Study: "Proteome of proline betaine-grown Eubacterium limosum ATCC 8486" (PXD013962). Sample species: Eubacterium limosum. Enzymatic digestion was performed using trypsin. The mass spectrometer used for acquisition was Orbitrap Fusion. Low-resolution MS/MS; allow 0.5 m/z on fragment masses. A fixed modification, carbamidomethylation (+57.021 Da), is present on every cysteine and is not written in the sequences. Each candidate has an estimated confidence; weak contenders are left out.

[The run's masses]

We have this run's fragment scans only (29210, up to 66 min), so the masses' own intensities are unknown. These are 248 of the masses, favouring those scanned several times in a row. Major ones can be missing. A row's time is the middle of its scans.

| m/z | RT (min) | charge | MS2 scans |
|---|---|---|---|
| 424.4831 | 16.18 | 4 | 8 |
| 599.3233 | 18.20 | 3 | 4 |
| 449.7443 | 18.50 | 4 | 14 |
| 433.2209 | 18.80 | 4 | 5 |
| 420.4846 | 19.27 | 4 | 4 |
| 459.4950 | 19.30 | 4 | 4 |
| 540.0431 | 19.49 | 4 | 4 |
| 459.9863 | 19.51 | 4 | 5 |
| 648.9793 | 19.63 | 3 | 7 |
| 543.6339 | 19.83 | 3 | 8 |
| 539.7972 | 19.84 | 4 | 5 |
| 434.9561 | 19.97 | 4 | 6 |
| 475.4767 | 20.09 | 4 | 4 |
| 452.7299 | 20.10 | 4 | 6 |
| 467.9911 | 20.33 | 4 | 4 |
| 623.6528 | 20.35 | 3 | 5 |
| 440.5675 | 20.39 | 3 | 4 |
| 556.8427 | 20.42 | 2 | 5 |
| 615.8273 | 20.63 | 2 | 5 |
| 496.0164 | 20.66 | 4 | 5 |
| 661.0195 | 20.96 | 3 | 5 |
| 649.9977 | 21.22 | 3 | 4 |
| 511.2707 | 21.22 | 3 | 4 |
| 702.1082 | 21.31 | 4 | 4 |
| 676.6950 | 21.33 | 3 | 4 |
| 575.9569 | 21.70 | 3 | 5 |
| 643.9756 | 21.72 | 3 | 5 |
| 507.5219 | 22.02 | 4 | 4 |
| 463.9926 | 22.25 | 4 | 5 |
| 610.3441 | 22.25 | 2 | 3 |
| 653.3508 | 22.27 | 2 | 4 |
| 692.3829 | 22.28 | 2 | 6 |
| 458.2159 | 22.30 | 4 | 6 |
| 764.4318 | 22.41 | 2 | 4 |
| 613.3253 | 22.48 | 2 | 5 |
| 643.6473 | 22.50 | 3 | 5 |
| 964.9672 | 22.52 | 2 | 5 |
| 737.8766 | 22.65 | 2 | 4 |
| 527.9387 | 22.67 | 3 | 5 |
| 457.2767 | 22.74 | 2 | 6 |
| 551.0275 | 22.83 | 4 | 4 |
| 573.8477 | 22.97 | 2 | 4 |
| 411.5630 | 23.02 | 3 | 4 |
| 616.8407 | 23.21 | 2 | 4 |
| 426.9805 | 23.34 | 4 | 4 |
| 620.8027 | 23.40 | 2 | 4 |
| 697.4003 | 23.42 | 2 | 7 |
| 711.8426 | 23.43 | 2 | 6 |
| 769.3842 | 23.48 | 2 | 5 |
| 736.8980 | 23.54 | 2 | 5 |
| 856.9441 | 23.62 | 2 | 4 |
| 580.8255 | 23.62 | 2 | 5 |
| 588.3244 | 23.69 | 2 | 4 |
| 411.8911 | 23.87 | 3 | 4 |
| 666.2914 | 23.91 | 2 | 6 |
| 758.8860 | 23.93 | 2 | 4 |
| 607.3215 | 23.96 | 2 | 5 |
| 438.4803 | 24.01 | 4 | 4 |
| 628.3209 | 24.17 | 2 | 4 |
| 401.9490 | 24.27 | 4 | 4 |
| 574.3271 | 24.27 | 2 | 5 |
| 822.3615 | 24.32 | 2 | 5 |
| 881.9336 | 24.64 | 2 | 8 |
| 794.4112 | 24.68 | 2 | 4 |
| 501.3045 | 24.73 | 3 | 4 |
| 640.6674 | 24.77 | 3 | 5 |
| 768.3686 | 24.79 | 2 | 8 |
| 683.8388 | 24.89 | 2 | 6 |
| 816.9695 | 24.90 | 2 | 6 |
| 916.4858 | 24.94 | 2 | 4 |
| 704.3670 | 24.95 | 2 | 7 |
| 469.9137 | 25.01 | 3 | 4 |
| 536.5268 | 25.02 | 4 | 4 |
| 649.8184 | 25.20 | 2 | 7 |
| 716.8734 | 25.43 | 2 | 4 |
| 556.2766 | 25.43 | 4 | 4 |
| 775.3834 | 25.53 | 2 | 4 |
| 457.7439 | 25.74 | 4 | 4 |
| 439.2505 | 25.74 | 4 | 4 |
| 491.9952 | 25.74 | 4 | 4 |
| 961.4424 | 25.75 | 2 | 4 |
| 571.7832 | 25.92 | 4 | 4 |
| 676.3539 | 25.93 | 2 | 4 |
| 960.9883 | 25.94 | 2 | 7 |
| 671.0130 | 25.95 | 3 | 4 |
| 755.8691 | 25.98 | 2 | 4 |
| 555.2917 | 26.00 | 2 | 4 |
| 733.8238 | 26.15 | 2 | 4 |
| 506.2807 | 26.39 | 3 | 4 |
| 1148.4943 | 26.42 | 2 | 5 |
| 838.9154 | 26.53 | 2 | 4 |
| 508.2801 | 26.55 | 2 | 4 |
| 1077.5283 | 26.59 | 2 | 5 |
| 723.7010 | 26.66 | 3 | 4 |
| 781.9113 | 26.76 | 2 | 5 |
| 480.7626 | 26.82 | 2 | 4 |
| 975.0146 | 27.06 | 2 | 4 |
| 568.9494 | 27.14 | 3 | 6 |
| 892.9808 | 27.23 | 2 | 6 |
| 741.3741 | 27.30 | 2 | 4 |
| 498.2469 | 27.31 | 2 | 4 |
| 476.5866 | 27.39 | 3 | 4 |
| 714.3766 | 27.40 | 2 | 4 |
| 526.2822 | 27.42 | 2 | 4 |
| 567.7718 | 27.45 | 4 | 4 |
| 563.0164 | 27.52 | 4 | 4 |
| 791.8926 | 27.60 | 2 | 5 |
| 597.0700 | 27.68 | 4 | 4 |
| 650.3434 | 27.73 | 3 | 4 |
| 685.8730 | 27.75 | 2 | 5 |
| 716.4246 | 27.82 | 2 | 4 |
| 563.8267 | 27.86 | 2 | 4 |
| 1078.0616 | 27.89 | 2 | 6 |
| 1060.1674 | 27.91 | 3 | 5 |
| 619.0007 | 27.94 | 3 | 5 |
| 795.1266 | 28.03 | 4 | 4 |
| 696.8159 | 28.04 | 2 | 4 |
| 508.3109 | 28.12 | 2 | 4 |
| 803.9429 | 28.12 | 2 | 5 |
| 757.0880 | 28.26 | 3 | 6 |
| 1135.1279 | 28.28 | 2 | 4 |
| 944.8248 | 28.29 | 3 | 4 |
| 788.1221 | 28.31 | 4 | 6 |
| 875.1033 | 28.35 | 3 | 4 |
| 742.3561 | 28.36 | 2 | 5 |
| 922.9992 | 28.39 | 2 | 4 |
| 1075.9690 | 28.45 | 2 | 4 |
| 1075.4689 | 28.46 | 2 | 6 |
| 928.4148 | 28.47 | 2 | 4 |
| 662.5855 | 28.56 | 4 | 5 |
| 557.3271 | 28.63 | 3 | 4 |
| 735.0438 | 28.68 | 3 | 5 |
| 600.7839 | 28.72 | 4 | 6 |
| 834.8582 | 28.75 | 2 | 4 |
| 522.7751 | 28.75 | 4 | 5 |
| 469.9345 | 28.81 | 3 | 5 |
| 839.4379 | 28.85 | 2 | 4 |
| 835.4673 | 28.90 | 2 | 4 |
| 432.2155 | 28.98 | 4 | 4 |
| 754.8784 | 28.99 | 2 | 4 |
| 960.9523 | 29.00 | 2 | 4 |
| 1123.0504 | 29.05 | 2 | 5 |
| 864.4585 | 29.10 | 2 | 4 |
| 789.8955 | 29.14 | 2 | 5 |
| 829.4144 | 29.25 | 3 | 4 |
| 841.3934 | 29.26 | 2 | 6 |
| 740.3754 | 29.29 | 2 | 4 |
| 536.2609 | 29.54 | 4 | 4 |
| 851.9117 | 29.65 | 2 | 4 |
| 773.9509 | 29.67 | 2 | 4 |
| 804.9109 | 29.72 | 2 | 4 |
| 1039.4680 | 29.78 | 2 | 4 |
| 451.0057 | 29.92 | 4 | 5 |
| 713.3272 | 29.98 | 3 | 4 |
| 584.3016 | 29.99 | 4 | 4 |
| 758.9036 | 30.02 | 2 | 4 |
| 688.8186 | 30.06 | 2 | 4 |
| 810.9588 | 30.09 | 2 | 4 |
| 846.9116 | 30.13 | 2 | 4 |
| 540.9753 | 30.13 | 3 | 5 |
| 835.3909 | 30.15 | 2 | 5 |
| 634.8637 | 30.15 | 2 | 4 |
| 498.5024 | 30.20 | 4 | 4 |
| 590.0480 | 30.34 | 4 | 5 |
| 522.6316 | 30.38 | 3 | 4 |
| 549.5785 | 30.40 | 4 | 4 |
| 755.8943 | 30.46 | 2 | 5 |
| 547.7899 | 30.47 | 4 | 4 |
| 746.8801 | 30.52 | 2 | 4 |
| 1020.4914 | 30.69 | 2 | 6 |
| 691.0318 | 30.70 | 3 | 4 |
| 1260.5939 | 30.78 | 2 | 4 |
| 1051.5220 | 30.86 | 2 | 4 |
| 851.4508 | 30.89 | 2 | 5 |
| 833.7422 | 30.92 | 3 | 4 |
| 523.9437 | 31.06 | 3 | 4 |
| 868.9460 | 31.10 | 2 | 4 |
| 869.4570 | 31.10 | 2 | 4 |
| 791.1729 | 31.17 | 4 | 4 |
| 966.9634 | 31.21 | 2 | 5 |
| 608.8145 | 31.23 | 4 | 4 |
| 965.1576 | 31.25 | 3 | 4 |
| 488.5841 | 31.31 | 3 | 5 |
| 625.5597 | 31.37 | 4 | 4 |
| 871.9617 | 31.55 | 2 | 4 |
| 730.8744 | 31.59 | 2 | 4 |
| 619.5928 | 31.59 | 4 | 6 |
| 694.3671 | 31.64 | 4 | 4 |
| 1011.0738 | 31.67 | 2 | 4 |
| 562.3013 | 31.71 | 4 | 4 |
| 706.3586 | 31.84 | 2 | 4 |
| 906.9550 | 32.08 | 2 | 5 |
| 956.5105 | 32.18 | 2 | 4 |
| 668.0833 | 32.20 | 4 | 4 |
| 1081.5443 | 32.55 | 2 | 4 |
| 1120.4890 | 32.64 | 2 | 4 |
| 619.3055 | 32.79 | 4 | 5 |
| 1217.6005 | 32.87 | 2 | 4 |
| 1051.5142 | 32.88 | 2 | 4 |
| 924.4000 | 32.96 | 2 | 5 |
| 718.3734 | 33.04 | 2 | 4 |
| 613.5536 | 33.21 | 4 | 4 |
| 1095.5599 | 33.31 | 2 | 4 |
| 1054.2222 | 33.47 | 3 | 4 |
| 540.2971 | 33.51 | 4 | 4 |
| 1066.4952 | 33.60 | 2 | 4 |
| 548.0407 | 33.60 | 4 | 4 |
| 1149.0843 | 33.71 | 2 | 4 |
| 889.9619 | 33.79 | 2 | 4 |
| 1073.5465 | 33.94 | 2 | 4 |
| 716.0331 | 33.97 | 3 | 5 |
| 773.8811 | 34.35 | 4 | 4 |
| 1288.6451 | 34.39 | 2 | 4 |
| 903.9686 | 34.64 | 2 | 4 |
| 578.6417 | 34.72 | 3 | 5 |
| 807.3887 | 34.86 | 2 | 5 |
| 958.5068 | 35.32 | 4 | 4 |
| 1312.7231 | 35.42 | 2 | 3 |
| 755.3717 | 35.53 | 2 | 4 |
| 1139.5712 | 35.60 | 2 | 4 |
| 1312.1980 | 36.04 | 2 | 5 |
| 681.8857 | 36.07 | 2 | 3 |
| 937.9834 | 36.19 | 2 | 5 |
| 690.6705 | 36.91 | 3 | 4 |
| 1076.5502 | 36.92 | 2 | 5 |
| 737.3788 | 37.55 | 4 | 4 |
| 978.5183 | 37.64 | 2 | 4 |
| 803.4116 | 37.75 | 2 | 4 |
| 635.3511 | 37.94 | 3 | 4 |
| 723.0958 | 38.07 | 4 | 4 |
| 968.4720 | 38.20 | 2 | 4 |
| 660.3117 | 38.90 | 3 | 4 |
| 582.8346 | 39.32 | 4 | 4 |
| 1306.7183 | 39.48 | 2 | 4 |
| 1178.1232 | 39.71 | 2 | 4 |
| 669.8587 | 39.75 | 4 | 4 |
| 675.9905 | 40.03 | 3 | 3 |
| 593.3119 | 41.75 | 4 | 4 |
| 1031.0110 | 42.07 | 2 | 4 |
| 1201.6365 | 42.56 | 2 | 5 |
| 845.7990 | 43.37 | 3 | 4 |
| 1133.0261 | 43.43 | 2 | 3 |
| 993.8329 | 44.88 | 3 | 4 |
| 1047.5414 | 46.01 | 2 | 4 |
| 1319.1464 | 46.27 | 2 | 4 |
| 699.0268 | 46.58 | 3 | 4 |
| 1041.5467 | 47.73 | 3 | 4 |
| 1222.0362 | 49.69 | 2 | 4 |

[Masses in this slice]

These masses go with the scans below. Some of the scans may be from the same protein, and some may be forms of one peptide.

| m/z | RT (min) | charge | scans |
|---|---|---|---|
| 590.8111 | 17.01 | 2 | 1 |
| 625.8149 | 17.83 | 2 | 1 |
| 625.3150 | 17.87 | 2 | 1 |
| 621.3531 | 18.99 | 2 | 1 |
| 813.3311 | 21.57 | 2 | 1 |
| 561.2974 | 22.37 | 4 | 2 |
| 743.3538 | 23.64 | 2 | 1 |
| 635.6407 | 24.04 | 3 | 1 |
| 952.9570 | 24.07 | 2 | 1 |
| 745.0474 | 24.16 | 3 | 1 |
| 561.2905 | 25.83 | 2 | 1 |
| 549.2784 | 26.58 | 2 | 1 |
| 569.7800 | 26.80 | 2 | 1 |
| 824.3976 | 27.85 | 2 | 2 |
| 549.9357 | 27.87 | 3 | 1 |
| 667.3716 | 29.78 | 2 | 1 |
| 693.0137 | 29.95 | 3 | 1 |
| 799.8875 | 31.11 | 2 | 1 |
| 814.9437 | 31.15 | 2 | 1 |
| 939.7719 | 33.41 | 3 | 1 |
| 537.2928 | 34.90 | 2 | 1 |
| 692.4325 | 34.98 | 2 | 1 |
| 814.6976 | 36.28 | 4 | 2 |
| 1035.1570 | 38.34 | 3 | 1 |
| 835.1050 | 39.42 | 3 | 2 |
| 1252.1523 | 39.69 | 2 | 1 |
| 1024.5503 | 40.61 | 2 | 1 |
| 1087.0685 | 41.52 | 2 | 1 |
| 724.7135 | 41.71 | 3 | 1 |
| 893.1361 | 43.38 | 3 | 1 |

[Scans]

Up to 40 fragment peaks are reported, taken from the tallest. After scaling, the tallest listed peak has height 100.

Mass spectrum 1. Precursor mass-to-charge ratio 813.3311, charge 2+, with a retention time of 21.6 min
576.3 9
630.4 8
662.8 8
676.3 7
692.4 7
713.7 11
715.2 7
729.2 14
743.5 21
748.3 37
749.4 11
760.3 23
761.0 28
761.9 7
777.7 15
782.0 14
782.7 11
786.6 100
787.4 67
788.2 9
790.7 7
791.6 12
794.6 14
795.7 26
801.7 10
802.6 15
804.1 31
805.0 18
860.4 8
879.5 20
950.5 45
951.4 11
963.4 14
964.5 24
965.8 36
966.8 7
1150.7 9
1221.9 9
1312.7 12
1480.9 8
Peptide call: EADCSIAMGN(deam)GSDAAR, 85% or another sequence or form, 15%
Source protein: ATPase (B2M23_19070, A0AAC9W494)
Marked peaks:
950.5	y10
748.3	y8
804.1	prec-H2O++
879.5	y9
729.2	b7-H2O
749.4	y8 M+1
951.4	y10 M+1
713.7	y14++
576.3	y6
1150.7	y12
860.4	b8-H2O
676.3	b6

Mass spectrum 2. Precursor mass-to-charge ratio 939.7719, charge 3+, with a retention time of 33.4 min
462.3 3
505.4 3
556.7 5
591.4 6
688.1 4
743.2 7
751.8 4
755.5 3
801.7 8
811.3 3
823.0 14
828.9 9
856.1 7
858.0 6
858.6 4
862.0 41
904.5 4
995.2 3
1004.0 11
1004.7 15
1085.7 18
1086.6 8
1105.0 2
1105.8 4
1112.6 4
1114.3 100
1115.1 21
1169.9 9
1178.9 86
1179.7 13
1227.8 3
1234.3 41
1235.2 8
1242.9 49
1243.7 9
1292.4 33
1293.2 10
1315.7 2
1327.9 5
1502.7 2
Peptide call: YAVQEGYEYLVQFDGDGQHLASEAK, 99%
Source protein: Glycosyltransferase 2-like domain-containing protein (B2M23_07295, A0AAC9QTI8)
Marked peaks:
1114.3	y20++
1178.9	y21++
1242.9	y22++
862.0	y23+++
1292.4	y23++
1085.7	y19++
823.0	y22-H2O+++
1004.0	y18++
828.9	y22+++
1169.9	y21-H2O++ or y21-NH3++
801.7	y15++
858.0	y16++
591.4	b5
556.7	y11++
751.8	y14++
1112.6	y11
688.1	y13++
811.3	b7
995.2	y18-H2O++
462.3	b4
755.5	y7
505.4	y5
1502.7	y14
1315.7	b11

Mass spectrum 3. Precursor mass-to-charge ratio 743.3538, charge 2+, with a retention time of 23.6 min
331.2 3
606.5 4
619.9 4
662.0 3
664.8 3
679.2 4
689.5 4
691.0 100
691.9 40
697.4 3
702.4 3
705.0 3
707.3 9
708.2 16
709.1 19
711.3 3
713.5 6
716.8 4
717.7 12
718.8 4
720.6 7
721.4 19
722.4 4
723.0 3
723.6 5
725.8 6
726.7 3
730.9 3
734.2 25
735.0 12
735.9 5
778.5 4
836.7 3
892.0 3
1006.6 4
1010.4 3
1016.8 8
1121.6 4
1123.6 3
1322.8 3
Peptide call: YSNDNNATFQALK, 85% or YSNDNNATFQAIK, 10%
Leucine and isoleucine cannot be told apart here.
Source protein: ATPase (B2M23_19070, A0AAC9W494)
Marked peaks under the best match:
734.2	prec-H2O++
708.2	b6
707.3	y6
689.5	y6-H2O
606.5	y5
1121.6	y10
1006.6	y9
778.5	y7
662.0	y12++
331.2	y3
1010.4	b9-NH3

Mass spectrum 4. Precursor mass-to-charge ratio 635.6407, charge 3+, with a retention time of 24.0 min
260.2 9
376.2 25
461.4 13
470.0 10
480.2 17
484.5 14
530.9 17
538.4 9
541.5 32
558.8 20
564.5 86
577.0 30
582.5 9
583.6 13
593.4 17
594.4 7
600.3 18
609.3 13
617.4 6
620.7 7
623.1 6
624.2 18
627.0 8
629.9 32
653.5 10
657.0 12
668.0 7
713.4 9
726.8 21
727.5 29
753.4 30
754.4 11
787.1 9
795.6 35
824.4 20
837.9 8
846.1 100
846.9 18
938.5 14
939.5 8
Peptide call: TITHFTEHNACLFSAR, 99%
Source protein: Microcompartment protein EutL (eutL, A0AAC9QXG6)
Marked peaks:
846.1	y14++
564.5	y14+++
795.6	y13++
629.9	prec-H2O+++
541.5	b9++
577.0	b10++
753.4	y6
726.8	y12++
824.4	y7
600.3	b5
530.9	y13+++
480.2	y4
593.4	y5
484.5	b8++
938.5	y8
657.0	b11++
754.4	y6 M+1
653.5	y11++
470.0	y8++
538.4	y9++
787.1	b13++
713.4	b12++
939.5	y8 M+1
594.4	y5 M+1

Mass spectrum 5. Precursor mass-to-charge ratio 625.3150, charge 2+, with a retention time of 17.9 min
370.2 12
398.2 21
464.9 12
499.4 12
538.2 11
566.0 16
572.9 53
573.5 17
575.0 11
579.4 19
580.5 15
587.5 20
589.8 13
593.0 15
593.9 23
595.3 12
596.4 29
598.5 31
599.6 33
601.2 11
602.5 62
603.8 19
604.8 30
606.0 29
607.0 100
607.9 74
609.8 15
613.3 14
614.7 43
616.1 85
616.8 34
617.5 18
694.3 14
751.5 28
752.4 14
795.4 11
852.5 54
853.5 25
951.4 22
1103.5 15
Peptide call: GGAIVTGTQSACK, 99%
Source protein: Microcompartment protein EutL (eutL, A0AAC9QXG6)
Marked peaks:
616.1	prec-H2O++
852.5	y8
751.5	y7
853.5	y8 M+1
951.4	y9
398.2	b5
1103.5	b12
694.3	y6
752.4	y7 M+1
370.2	a5
499.4	b6
538.2	b7-H2O

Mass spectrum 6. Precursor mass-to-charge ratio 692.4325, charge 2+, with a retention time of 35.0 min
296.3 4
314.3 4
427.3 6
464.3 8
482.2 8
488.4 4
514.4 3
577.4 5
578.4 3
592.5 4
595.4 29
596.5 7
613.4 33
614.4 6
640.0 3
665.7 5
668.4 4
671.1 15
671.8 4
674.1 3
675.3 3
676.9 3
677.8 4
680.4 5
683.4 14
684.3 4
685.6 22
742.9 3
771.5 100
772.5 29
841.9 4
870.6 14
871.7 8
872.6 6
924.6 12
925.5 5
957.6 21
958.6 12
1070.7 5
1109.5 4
Peptide call: LSLLSVPSVTVLR, 99%
Source protein: ATPase (B2M23_19070, A0AAC9W494)
Marked peaks:
771.5	y7
613.4	b6
772.5	y7 M+1
595.4	b6-H2O
957.6	y9
683.4	prec-H2O++
870.6	y8
958.6	y9 M+1
871.7	y8 M+1
596.5	b6-H2O M+1
614.4	b6 M+1
427.3	b4
1070.7	y10
592.5	y11++
296.3	b3-H2O
488.4	y4
314.3	b3
514.4	b5

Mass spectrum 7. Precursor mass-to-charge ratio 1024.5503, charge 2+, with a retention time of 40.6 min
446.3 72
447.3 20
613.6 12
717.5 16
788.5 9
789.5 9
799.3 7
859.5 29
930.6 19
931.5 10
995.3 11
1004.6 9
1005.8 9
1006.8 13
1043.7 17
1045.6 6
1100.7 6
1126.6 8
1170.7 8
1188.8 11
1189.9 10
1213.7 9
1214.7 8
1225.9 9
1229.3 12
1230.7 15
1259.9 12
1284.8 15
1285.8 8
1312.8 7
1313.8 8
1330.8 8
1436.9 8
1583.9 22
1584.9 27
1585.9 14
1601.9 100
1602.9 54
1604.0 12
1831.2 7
Peptide call: no peptide assigned

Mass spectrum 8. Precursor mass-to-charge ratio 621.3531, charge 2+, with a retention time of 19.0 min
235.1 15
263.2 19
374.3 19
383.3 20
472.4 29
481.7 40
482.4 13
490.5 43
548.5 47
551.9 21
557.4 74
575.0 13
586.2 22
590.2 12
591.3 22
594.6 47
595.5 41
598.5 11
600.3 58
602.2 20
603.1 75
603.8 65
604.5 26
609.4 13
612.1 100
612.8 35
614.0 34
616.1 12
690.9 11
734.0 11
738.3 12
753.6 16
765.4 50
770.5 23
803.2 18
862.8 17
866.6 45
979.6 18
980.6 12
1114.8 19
Peptide call: YVLTHRPLDK, 99%
Source protein: Putative restriction endonuclease domain-containing protein (B2M23_07940, A0AAC9QTM2)
Marked peaks:
612.1	prec-H2O++
765.4	y6
548.5	b9++
866.6	y7
490.5	y8++
472.4	y4
770.5	b6
383.3	y6++
263.2	b2
979.6	y8
753.6	b6-NH3
235.1	a2

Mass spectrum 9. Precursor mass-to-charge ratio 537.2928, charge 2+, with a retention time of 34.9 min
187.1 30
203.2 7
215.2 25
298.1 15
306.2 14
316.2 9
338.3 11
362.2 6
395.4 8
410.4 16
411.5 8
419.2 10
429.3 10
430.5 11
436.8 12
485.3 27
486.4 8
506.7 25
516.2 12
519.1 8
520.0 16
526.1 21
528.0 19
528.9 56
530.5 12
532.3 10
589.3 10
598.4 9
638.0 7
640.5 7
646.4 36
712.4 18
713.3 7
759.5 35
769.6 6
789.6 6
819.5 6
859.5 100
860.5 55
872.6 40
Peptide call: TLFNLFYR, 99%
Source protein: HTH gntR-type domain-containing protein (B2M23_18905, A0AAC9QXD8)
Marked peaks:
859.5	y6
860.5	y6 M+1
187.1	a2
485.3	y3
215.2	b2
712.4	y5
430.5	y6++
338.3	y2
589.3	b5
598.4	y4
486.4	y3 M+1
713.3	y5 M+1
362.2	b3

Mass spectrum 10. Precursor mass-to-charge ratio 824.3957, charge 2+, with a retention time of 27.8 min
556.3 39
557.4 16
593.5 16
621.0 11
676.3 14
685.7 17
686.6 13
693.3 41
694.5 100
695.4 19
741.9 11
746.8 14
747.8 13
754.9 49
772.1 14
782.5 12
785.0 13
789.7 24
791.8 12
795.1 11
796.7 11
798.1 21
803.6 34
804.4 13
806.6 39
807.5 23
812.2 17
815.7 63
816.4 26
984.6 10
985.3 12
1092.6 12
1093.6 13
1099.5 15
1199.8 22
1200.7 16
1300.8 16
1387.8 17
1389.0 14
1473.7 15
Peptide call: FLSTTNYQHSFFR, 99%
Source protein: Glycosyltransferase 2-like domain-containing protein (B2M23_07295, A0AAC9QTI8)
Marked peaks:
694.5	y11++
815.7	prec-H2O++
693.3	y5
556.3	y4
1199.8	y9
1387.8	y11
1300.8	y10
557.4	y4 M+1
1200.7	y9 M+1
1473.7	b12
1092.6	b9
984.6	y7

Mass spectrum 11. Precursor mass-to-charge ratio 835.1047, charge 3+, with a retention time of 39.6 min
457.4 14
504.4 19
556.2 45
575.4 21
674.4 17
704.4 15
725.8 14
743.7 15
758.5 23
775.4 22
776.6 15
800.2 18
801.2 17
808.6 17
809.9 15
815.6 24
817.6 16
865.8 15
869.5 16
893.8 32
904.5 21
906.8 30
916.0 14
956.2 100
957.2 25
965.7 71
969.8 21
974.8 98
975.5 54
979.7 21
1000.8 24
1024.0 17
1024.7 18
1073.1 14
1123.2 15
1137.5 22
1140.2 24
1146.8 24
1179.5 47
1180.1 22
Peptide call: VLMIVPAYNEELNLETVAEDIK, 90%
Source protein: Glycosyltransferase 2-like domain-containing protein (B2M23_07295, A0AAC9QTI8)
Marked peaks:
956.2	b17-H2O++
974.8	y17++
1179.5	b21++
556.2	b5
1000.8	b18++
758.5	y7-NH3
775.4	y7
575.4	y5
904.5	y8
504.4	y4
1024.0	y18++
674.4	y6
869.5	b8-H2O
457.4	b4
916.0	b16++

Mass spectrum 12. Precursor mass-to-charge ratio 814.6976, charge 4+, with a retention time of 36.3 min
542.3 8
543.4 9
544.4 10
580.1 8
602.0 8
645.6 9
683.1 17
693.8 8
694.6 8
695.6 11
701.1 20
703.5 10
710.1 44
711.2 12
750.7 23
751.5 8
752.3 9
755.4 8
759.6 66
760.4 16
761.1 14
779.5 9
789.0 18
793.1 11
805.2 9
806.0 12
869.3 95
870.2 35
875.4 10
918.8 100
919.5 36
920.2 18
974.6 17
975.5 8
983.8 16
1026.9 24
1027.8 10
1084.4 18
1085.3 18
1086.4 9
Peptide call: LAMPHDPLVIDSEVLPNTILRPEIAMQIK at M+2, 80% or LAMPHDPLVIDSEVLPN(deam)TILRPEIAMQIK at M+1, 5%
Either deamidation, or the instrument picked a heavier isotope.
Source protein: Putative restriction endonuclease domain-containing protein (B2M23_07940, A0AAC9QTM2)
Marked peaks under the best match:
918.8	y16++
869.3	y15++
759.6	b14++
710.1	b13++
1026.9	y18++
1085.3	b20++
1084.4	y19++
974.6	b9
761.1	y20+++
875.4	b8
544.4	b10++
703.5	y6
543.4	y9++
645.6	b12++
975.5	b9 M+1
602.0	b11++
542.3	y14+++

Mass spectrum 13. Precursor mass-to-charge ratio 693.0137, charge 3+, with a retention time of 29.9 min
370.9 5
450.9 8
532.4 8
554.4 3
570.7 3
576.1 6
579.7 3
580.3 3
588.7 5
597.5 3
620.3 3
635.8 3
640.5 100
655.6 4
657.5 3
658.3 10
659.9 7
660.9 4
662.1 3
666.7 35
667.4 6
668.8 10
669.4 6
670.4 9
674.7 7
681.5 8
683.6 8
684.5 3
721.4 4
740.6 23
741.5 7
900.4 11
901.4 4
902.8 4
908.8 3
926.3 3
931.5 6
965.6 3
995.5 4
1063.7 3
Peptide call: EIADHFNVSYCPAQIALK at M+1, 90%
Source protein: HTH gntR-type domain-containing protein (B2M23_18905, A0AAC9QXD8)
Marked peaks:
740.6	y7
900.4	y8
668.8	b11++
450.9	y8++
532.4	y9++
741.5	y7 M+1
901.4	y8 M+1
995.5	b9-H2O
554.4	y5-H2O
1063.7	y9

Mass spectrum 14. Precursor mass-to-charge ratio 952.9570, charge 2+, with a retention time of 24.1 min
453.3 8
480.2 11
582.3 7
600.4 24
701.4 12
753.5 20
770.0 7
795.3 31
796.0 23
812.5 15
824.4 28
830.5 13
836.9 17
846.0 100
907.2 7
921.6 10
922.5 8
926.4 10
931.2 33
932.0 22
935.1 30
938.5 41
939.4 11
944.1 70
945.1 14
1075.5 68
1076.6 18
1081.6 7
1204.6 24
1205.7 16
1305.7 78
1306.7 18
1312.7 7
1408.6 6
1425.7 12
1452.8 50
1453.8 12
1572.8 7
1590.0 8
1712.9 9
Same neutral mass as scan 4, at another charge and at about the same time. Shared peaks include scan 4's b5, y4, y6, y7, y8, y13++ and y14++.
Peptide call: TITHFTEHNACLFSAR, 99%
Source protein: Microcompartment protein EutL (eutL, A0AAC9QXG6)
Marked peaks:
846.0	y14++
1305.7	y11
944.1	prec-H2O++
1075.5	y9
1452.8	y12
938.5	y8
795.3	y13++
824.4	y7
600.4	b5
1204.6	y10
753.5	y6
1076.6	y9 M+1
1306.7	y11 M+1
1205.7	y10 M+1
812.5	b7-H2O
830.5	b7
1453.8	y12 M+1
1425.7	b12
701.4	b6
480.2	y4
939.4	y8 M+1
1712.9	b15-H2O
453.3	b4
1590.0	y13
1312.7	b11
1081.6	b9
582.3	b5-H2O
1408.6	b12-NH3

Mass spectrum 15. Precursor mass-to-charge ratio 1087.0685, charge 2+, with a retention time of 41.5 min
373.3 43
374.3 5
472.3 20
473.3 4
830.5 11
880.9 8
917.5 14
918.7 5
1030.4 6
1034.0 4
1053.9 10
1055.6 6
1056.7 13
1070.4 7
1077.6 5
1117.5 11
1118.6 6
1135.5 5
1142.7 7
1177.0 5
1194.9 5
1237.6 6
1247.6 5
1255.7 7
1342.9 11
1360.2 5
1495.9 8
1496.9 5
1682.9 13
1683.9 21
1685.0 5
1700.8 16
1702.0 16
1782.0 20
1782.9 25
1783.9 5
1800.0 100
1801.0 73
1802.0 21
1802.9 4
Peptide call: GAELLIDTLESLSDGSVVPEK at M+1, 90%
Source protein: Methionyl-tRNA formyltransferase (fmt, A0ABT5ULJ6)
Marked peaks:
1800.0	b18
1801.0	b18 M+1
373.3	y3
1683.9	b17-NH3
1782.0	b18-H2O
472.3	y4
1700.8	b17
917.5	y9
1682.9	b17-H2O
1117.5	y11
1342.9	b13
830.5	y8
1142.7	b11
1255.7	b12
1118.6	y11 M+1
1055.6	b10
918.7	y9 M+1
1685.0	b17-NH3 M+1
1077.6	prec-H2O++
374.3	y3 M+1
473.3	y4 M+1

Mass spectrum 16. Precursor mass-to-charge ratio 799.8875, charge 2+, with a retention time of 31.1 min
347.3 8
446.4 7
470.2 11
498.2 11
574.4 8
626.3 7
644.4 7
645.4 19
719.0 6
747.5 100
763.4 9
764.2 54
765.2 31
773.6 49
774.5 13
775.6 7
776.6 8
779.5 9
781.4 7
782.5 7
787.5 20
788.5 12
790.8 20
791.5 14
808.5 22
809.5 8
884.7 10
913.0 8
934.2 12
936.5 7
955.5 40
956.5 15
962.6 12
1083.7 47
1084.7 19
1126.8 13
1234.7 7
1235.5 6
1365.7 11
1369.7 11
Peptide call: EDDGVQFYAQVISK, 99%
Source protein: Microcompartment protein EutL (eutL, A0AAC9QXG6)
Marked peaks:
1083.7	y9
955.5	y8
808.5	y7
790.8	prec-H2O++
1084.7	y9 M+1
645.4	y6
956.5	y8 M+1
1365.7	b12
498.2	b5-H2O
763.4	a7
574.4	y5
809.5	y7 M+1
347.3	y3
936.5	b8-H2O
1234.7	b11-H2O
626.3	b6-H2O
644.4	b6
446.4	y4

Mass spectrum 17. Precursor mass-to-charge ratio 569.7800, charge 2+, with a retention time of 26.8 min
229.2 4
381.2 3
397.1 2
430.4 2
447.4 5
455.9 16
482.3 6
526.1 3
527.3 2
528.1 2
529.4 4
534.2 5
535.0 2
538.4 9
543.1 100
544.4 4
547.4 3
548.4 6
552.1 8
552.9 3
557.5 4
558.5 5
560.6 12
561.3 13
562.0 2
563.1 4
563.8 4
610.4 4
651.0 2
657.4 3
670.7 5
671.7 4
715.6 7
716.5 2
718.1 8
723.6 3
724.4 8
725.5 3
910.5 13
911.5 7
Peptide call: LDWNQTSFK, 99%
Source protein: Methionyl-tRNA formyltransferase (fmt, A0ABT5ULJ6)
Marked peaks:
455.9	y7++
910.5	y7
560.6	prec-H2O++
724.4	y6
911.5	y7 M+1
482.3	y4
529.4	b4
610.4	y5
229.2	b2
725.5	y6 M+1
381.2	y3
657.4	b5
397.1	b3-H2O

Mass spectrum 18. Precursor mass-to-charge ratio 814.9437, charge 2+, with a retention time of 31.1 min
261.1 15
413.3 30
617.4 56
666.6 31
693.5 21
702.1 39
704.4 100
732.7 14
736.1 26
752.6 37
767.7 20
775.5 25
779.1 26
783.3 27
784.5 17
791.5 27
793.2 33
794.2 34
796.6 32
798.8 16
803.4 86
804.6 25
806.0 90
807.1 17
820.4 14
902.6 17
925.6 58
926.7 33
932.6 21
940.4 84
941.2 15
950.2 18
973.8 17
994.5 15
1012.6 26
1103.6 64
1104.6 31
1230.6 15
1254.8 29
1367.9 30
Peptide call: LLADIYHVSPITMR, 99%
Source protein: HTH gntR-type domain-containing protein (B2M23_18905, A0AAC9QXD8)
Marked peaks:
704.4	y6
806.0	prec-H2O++
803.4	y7
940.4	y8
1103.6	y9
925.6	b8
617.4	y5
702.1	y12++
926.7	b8 M+1
666.6	y11++
1104.6	y9 M+1
413.3	b4
1012.6	b9
994.5	b9-H2O

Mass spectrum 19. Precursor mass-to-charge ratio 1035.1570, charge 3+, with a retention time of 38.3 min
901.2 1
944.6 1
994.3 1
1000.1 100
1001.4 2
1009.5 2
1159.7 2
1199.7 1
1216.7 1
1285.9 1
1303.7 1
Peptide call: STYGGLGCAYGGEMIGIISGPSISDVESGLR, 60% or another sequence or form, 40%
Source protein: Microcompartment protein EutL (eutL, A0AAC9QXG6), if the peptide is right
Marked peaks:
1000.1	y20-H2O++

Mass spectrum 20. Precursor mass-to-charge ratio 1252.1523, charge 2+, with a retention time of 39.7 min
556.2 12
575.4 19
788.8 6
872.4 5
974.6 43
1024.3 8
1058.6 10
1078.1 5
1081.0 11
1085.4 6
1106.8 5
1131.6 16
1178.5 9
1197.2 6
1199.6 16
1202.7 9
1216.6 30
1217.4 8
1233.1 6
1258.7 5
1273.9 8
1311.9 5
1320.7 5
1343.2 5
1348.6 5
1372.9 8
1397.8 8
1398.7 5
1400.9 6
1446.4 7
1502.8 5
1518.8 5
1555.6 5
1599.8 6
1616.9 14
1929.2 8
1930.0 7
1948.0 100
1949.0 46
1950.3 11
The same neutral mass as scan 11, in a different charge state and at about the same time. The peaks in common include that scan's b5, y5, y17++ and y18++.
Peptide call: VLMIVPAYNEELNLETVAEDIK, 90%
Source protein: Glycosyltransferase 2-like domain-containing protein (B2M23_07295, A0AAC9QTI8)
Marked peaks:
1948.0	y17
1949.0	y17 M+1
974.6	y17++
575.4	y5
1131.6	y10
1616.9	y14
556.2	b5
1081.0	y19++
1202.7	y21++
1024.3	y18++
1372.9	b12
1929.2	b17
1502.8	y13

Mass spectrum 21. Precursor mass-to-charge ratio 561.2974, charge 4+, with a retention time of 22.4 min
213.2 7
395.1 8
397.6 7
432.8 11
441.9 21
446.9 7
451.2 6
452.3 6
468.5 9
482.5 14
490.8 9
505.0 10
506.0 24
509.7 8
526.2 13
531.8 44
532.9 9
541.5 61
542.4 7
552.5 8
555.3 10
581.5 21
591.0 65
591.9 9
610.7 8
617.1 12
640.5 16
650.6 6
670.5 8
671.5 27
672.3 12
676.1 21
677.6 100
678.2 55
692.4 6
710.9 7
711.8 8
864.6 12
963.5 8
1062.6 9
Peptide call: LVEAGHDVAAVVAQPDRPNQR, 99%
Source protein: Methionyl-tRNA formyltransferase (fmt, A0ABT5ULJ6)
Marked peaks:
677.6	y19+++
591.0	y10++
541.5	y9++
531.8	b11++
506.0	y8++
676.1	y12++
441.9	y7++
581.5	b12++
640.5	y11++
482.5	b10++
617.1	b13++
1062.6	b11
711.8	y13++
670.5	y5
395.1	b4-H2O
610.7	y17+++
963.5	b10
446.9	b9++
213.2	b2
451.2	y12+++

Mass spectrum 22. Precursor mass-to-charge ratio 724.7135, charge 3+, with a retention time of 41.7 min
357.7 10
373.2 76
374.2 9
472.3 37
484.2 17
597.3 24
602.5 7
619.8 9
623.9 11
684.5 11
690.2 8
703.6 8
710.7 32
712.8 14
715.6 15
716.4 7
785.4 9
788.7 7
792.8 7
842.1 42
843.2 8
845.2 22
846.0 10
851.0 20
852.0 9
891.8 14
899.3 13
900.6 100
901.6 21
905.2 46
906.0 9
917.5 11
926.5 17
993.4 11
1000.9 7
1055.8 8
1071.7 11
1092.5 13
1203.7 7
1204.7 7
Peptide call: GAELLIDTLESLSDGSVVPEK, 99%
Source protein: Methionyl-tRNA formyltransferase (fmt, A0ABT5ULJ6)
Marked peaks:
900.6	b18++
373.2	y3
842.1	b17-H2O++
472.3	y4
597.3	b6
845.2	y16++
851.0	b17++
484.2	b5
926.5	b9
917.5	y9
623.9	y12++
785.4	a8
374.2	y3 M+1
788.7	y15++

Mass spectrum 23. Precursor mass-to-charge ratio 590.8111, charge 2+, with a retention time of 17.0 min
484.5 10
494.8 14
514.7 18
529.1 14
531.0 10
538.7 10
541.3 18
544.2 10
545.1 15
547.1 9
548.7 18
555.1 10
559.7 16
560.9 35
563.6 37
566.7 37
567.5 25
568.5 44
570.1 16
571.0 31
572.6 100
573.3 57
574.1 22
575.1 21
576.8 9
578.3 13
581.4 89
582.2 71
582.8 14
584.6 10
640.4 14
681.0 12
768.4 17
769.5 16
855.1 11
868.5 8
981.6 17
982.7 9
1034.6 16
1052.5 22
Peptide call: KANVQVCYAK, 99%
Source protein: Microcompartment protein EutL (eutL, A0AAC9QXG6)
Marked peaks:
581.4	prec-H2O++
1052.5	y9
541.3	y4 or b5
768.4	y6
981.6	y8
1034.6	b9
640.4	y5 or b6
982.7	y8 M+1

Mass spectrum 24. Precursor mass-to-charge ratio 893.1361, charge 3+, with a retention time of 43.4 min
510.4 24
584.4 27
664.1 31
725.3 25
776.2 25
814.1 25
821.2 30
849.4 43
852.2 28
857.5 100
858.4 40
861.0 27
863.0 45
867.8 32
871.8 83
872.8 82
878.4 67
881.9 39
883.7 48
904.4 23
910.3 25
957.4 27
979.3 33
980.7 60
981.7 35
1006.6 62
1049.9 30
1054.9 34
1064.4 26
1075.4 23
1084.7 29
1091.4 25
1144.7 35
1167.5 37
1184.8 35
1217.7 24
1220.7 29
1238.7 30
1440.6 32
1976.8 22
Peptide call: EQLAELEQLLASDQEPLLFSLYK, 90%
Source protein: HTH gntR-type domain-containing protein (B2M23_18905, A0AAC9QXD8)
Marked peaks:
980.7	y8
883.7	y7
849.4	b15++
1167.5	b10
1184.8	b21++
981.7	y8 M+1
1238.7	b11
1084.7	b19++
1220.7	y10-NH3 or b11-H2O
584.4	b10++
776.2	b14-H2O++
510.4	y4

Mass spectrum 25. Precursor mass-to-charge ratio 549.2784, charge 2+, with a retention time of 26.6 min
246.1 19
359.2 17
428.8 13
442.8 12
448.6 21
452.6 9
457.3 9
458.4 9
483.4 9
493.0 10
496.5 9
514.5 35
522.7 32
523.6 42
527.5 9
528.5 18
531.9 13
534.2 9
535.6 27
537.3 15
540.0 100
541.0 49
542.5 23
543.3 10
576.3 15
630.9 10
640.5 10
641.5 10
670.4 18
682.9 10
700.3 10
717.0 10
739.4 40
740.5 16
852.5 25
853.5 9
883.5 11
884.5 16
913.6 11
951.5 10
Peptide call: MNIYMAAGVK, 99%
Source protein: Putative restriction endonuclease domain-containing protein (B2M23_07940, A0AAC9QTM2)
Marked peaks:
540.0	prec-H2O++
739.4	y7
852.5	y8
246.1	b2 or y2
359.2	b3
740.5	y7 M+1
576.3	y6
951.5	b9
853.5	y8 M+1

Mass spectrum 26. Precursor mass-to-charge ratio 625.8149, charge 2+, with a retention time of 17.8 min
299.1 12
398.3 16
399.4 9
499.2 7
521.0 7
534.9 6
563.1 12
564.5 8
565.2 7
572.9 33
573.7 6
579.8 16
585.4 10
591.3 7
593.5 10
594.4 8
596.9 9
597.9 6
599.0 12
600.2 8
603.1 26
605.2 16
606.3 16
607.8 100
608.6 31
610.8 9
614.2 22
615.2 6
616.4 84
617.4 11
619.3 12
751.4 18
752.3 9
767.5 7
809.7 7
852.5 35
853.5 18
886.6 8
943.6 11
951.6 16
Peptide call: GGAIVTGTQSACK at M+1, 99%
Source protein: Microcompartment protein EutL (eutL, A0AAC9QXG6)
Marked peaks:
616.4	prec-H2O++
852.5	y8
853.5	y8 M+1
751.4	y7
398.3	b5
951.6	y9
299.1	b4
943.6	b11
593.5	y5
752.3	y7 M+1
596.9	y12++
499.2	b6
767.5	b9-H2O

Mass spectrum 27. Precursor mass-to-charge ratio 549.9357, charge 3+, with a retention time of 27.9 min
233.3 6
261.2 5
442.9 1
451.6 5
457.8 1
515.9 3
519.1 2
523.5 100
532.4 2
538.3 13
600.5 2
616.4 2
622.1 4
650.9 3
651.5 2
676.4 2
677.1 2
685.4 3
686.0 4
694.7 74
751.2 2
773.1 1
Peptide call: FLSTTNYQHSFFR, 90%
Source protein: Glycosyltransferase 2-like domain-containing protein (B2M23_07295, A0AAC9QTI8)
Marked peaks:
694.7	y11++
233.3	a2
261.2	b2
650.9	y10++
685.4	y11-H2O++
600.5	y9++
676.4	y5-NH3
532.4	b5-H2O
751.2	y12++

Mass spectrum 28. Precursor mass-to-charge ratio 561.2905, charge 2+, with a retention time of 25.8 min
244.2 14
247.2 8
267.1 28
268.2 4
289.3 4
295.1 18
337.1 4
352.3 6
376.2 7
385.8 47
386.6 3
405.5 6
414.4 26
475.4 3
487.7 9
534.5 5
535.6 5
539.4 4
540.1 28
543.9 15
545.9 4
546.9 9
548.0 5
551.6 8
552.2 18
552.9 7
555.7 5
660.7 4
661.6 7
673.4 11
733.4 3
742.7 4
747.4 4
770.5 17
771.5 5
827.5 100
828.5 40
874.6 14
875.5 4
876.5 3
Peptide call: FFGPPTVSNR, 99%
Source protein: Microcompartment protein EutL (eutL, A0AAC9QXG6)
Marked peaks:
827.5	y8
385.8	y7++
828.5	y8 M+1
267.1	a2
414.4	y8++
552.2	prec-H2O++
295.1	b2
770.5	y7
673.4	y6
487.7	y9++
376.2	y3
352.3	b3
771.5	y7 M+1
289.3	y2
475.4	y4

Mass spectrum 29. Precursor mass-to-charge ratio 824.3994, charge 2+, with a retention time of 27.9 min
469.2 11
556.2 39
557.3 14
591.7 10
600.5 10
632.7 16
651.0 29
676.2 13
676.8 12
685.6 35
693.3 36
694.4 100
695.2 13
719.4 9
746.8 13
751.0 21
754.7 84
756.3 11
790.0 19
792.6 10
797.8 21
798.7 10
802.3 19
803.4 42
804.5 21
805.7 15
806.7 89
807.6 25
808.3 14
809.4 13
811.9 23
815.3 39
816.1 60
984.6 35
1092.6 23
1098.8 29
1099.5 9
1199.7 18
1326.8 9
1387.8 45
The same neutral mass as scan 27, in a different charge state and at about the same time. Recurring here: scan 27's y9++, y10++, y11++ and y12++.
Peptide call: FLSTTNYQHSFFR, 99%
Source protein: Glycosyltransferase 2-like domain-containing protein (B2M23_07295, A0AAC9QTI8)
Marked peaks:
694.4	y11++
1387.8	y11
556.2	y4
815.3	prec-H2O++
693.3	y5
984.6	y7
651.0	y10++
1098.8	y8
1092.6	b9
751.0	y12++
1199.7	y9
557.3	y4 M+1
469.2	y3
600.5	y9++
1326.8	b11

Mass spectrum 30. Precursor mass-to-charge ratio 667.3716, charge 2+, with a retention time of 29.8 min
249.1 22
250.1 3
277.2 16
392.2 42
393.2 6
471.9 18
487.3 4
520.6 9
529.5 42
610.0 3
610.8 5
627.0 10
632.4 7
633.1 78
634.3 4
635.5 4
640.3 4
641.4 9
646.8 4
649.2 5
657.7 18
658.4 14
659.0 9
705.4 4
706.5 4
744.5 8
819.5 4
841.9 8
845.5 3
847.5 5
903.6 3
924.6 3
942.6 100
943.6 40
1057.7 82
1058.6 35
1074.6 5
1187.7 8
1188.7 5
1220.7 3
Peptide call: IYDPTSGLQVLK, 99%
Source protein: Glycosyltransferase 2-like domain-containing protein (B2M23_07295, A0AAC9QTI8)
Marked peaks:
942.6	y9
1057.7	y10
392.2	b3
529.5	y10++
943.6	y9 M+1
1058.6	y10 M+1
249.1	a2
471.9	y9++
277.2	b2
658.4	prec-H2O++
520.6	y10-H2O++
744.5	y7
1187.7	b11
393.2	b3 M+1
610.8	y11++
847.5	b8
1074.6	b10
1188.7	b11 M+1
706.5	a7
487.3	y4
819.5	a8
1220.7	y11
845.5	y8
924.6	y9-H2O

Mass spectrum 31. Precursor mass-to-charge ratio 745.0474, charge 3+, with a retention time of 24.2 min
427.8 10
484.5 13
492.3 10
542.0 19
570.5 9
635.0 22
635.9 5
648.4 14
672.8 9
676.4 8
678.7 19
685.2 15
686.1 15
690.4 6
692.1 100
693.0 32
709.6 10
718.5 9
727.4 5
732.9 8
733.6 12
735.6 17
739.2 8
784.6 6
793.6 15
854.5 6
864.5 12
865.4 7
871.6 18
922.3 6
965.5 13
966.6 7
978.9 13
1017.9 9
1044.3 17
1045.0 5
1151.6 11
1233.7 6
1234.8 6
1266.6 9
Peptide call: GAAPVHHAIIDGETESGVTIMK, 99%
Source protein: Methionyl-tRNA formyltransferase (fmt, A0ABT5ULJ6)
Marked peaks:
635.0	b13++
542.0	b11++
871.6	b18++
1044.3	b21++ or y20-H2O++
793.6	b16++
648.4	y6
965.5	y9
978.9	b20++
484.5	b10++
864.5	y8
1151.6	y11
492.3	y4
427.8	b9++
1266.6	y12
570.5	b12++
718.5	y7-NH3
1017.9	y19++
739.2	prec-H2O+++
676.4	b14-H2O++
865.4	y8 M+1
966.6	y9 M+1
690.4	y13++
854.5	b9
784.6	b16-H2O++
922.3	b19++

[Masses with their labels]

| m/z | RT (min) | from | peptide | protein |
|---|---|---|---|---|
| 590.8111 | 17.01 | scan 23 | KANVQVCYAK | eutL |
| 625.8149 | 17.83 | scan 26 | GGAIVTGTQSACK at M+1 | eutL |
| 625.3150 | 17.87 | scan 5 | GGAIVTGTQSACK | eutL |
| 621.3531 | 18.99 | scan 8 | YVLTHRPLDK | Putative restriction endonuclease domain-containing protein (A0AAC9QTM2) |
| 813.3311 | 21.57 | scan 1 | EADCSIAMGN(deam)GSDAAR | ATPase (A0AAC9W494) |
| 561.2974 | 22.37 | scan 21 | LVEAGHDVAAVVAQPDRPNQR | fmt |
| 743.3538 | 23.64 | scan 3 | YSNDNNATFQALK | ATPase (A0AAC9W494) |
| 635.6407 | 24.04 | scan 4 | TITHFTEHNACLFSAR | eutL |
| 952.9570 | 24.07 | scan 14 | TITHFTEHNACLFSAR | eutL |
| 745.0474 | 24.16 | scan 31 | GAAPVHHAIIDGETESGVTIMK | fmt |
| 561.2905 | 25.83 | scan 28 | FFGPPTVSNR | eutL |
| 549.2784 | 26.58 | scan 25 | MNIYMAAGVK | Putative restriction endonuclease domain-containing protein (A0AAC9QTM2) |
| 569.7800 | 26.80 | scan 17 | LDWNQTSFK | fmt |
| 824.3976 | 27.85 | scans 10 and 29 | FLSTTNYQHSFFR | Glycosyltransferase 2-like domain-containing protein (A0AAC9QTI8) |
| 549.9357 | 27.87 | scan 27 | FLSTTNYQHSFFR | Glycosyltransferase 2-like domain-containing protein (A0AAC9QTI8) |
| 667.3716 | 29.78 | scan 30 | IYDPTSGLQVLK | Glycosyltransferase 2-like domain-containing protein (A0AAC9QTI8) |
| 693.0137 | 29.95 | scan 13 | EIADHFNVSYCPAQIALK at M+1 | HTH gntR-type domain-containing protein (A0AAC9QXD8) |
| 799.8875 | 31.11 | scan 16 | EDDGVQFYAQVISK | eutL |
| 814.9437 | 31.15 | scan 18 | LLADIYHVSPITMR | HTH gntR-type domain-containing protein (A0AAC9QXD8) |
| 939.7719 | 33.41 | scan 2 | YAVQEGYEYLVQFDGDGQHLASEAK | Glycosyltransferase 2-like domain-containing protein (A0AAC9QTI8) |
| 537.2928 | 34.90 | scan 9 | TLFNLFYR | HTH gntR-type domain-containing protein (A0AAC9QXD8) |
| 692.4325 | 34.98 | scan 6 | LSLLSVPSVTVLR | ATPase (A0AAC9W494) |
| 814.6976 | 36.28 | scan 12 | LAMPHDPLVIDSEVLPNTILRPEIAMQIK at M+2 (uncertain) | Putative restriction endonuclease domain-containing protein (A0AAC9QTM2) |
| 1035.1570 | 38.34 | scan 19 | STYGGLGCAYGGEMIGIISGPSISDVESGLR (uncertain) | eutL, if the peptide is right |
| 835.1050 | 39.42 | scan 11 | VLMIVPAYNEELNLETVAEDIK | Glycosyltransferase 2-like domain-containing protein (A0AAC9QTI8) |
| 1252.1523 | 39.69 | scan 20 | VLMIVPAYNEELNLETVAEDIK | Glycosyltransferase 2-like domain-containing protein (A0AAC9QTI8) |
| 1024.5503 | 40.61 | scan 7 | not assigned | - |
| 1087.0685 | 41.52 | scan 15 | GAELLIDTLESLSDGSVVPEK at M+1 | fmt |
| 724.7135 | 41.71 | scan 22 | GAELLIDTLESLSDGSVVPEK | fmt |
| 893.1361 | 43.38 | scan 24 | EQLAELEQLLASDQEPLLFSLYK | HTH gntR-type domain-containing protein (A0AAC9QXD8) |

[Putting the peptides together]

- Scans 1, 3 and 6: 3 peptides of ATPase (B2M23_19070, A0AAC9W494). These scans cover residues 94-106, 337-349 and 546-561 of its 798 residues.
- Scans 2, 10, 11, 20, 27, 29 and 30: 4 peptides of Glycosyltransferase 2-like domain-containing protein (B2M23_07295, A0AAC9QTI8). These scans cover residues 4-25, 75-99, 118-130 and 149-160 of its 242 residues.
- Scans 4, 5, 14, 16, 23, 26 and 28: 5 peptides of Microcompartment protein EutL (eutL, A0AAC9QXG6). These scans cover residues 57-66, 98-127 and 172-194 of its 214 residues. Scan 19 may belong here too.
- Scans 8, 12 and 25: 3 peptides of Putative restriction endonuclease domain-containing protein (B2M23_07940, A0AAC9QTM2). These scans cover residues 51-89 and 114-123 of its 179 residues.
- Scans 9, 13, 18 and 24: 4 peptides of HTH gntR-type domain-containing protein (B2M23_18905, A0AAC9QXD8). These scans cover residues 35-52, 116-138, 275-288 and 449-456 of its 483 residues.
- Scans 15, 17, 21, 22 and 31: 4 peptides of Methionyl-tRNA formyltransferase (fmt, A0ABT5ULJ6). These scans cover residues 22-42, 119-140, 175-195 and 214-222 of its 313 residues.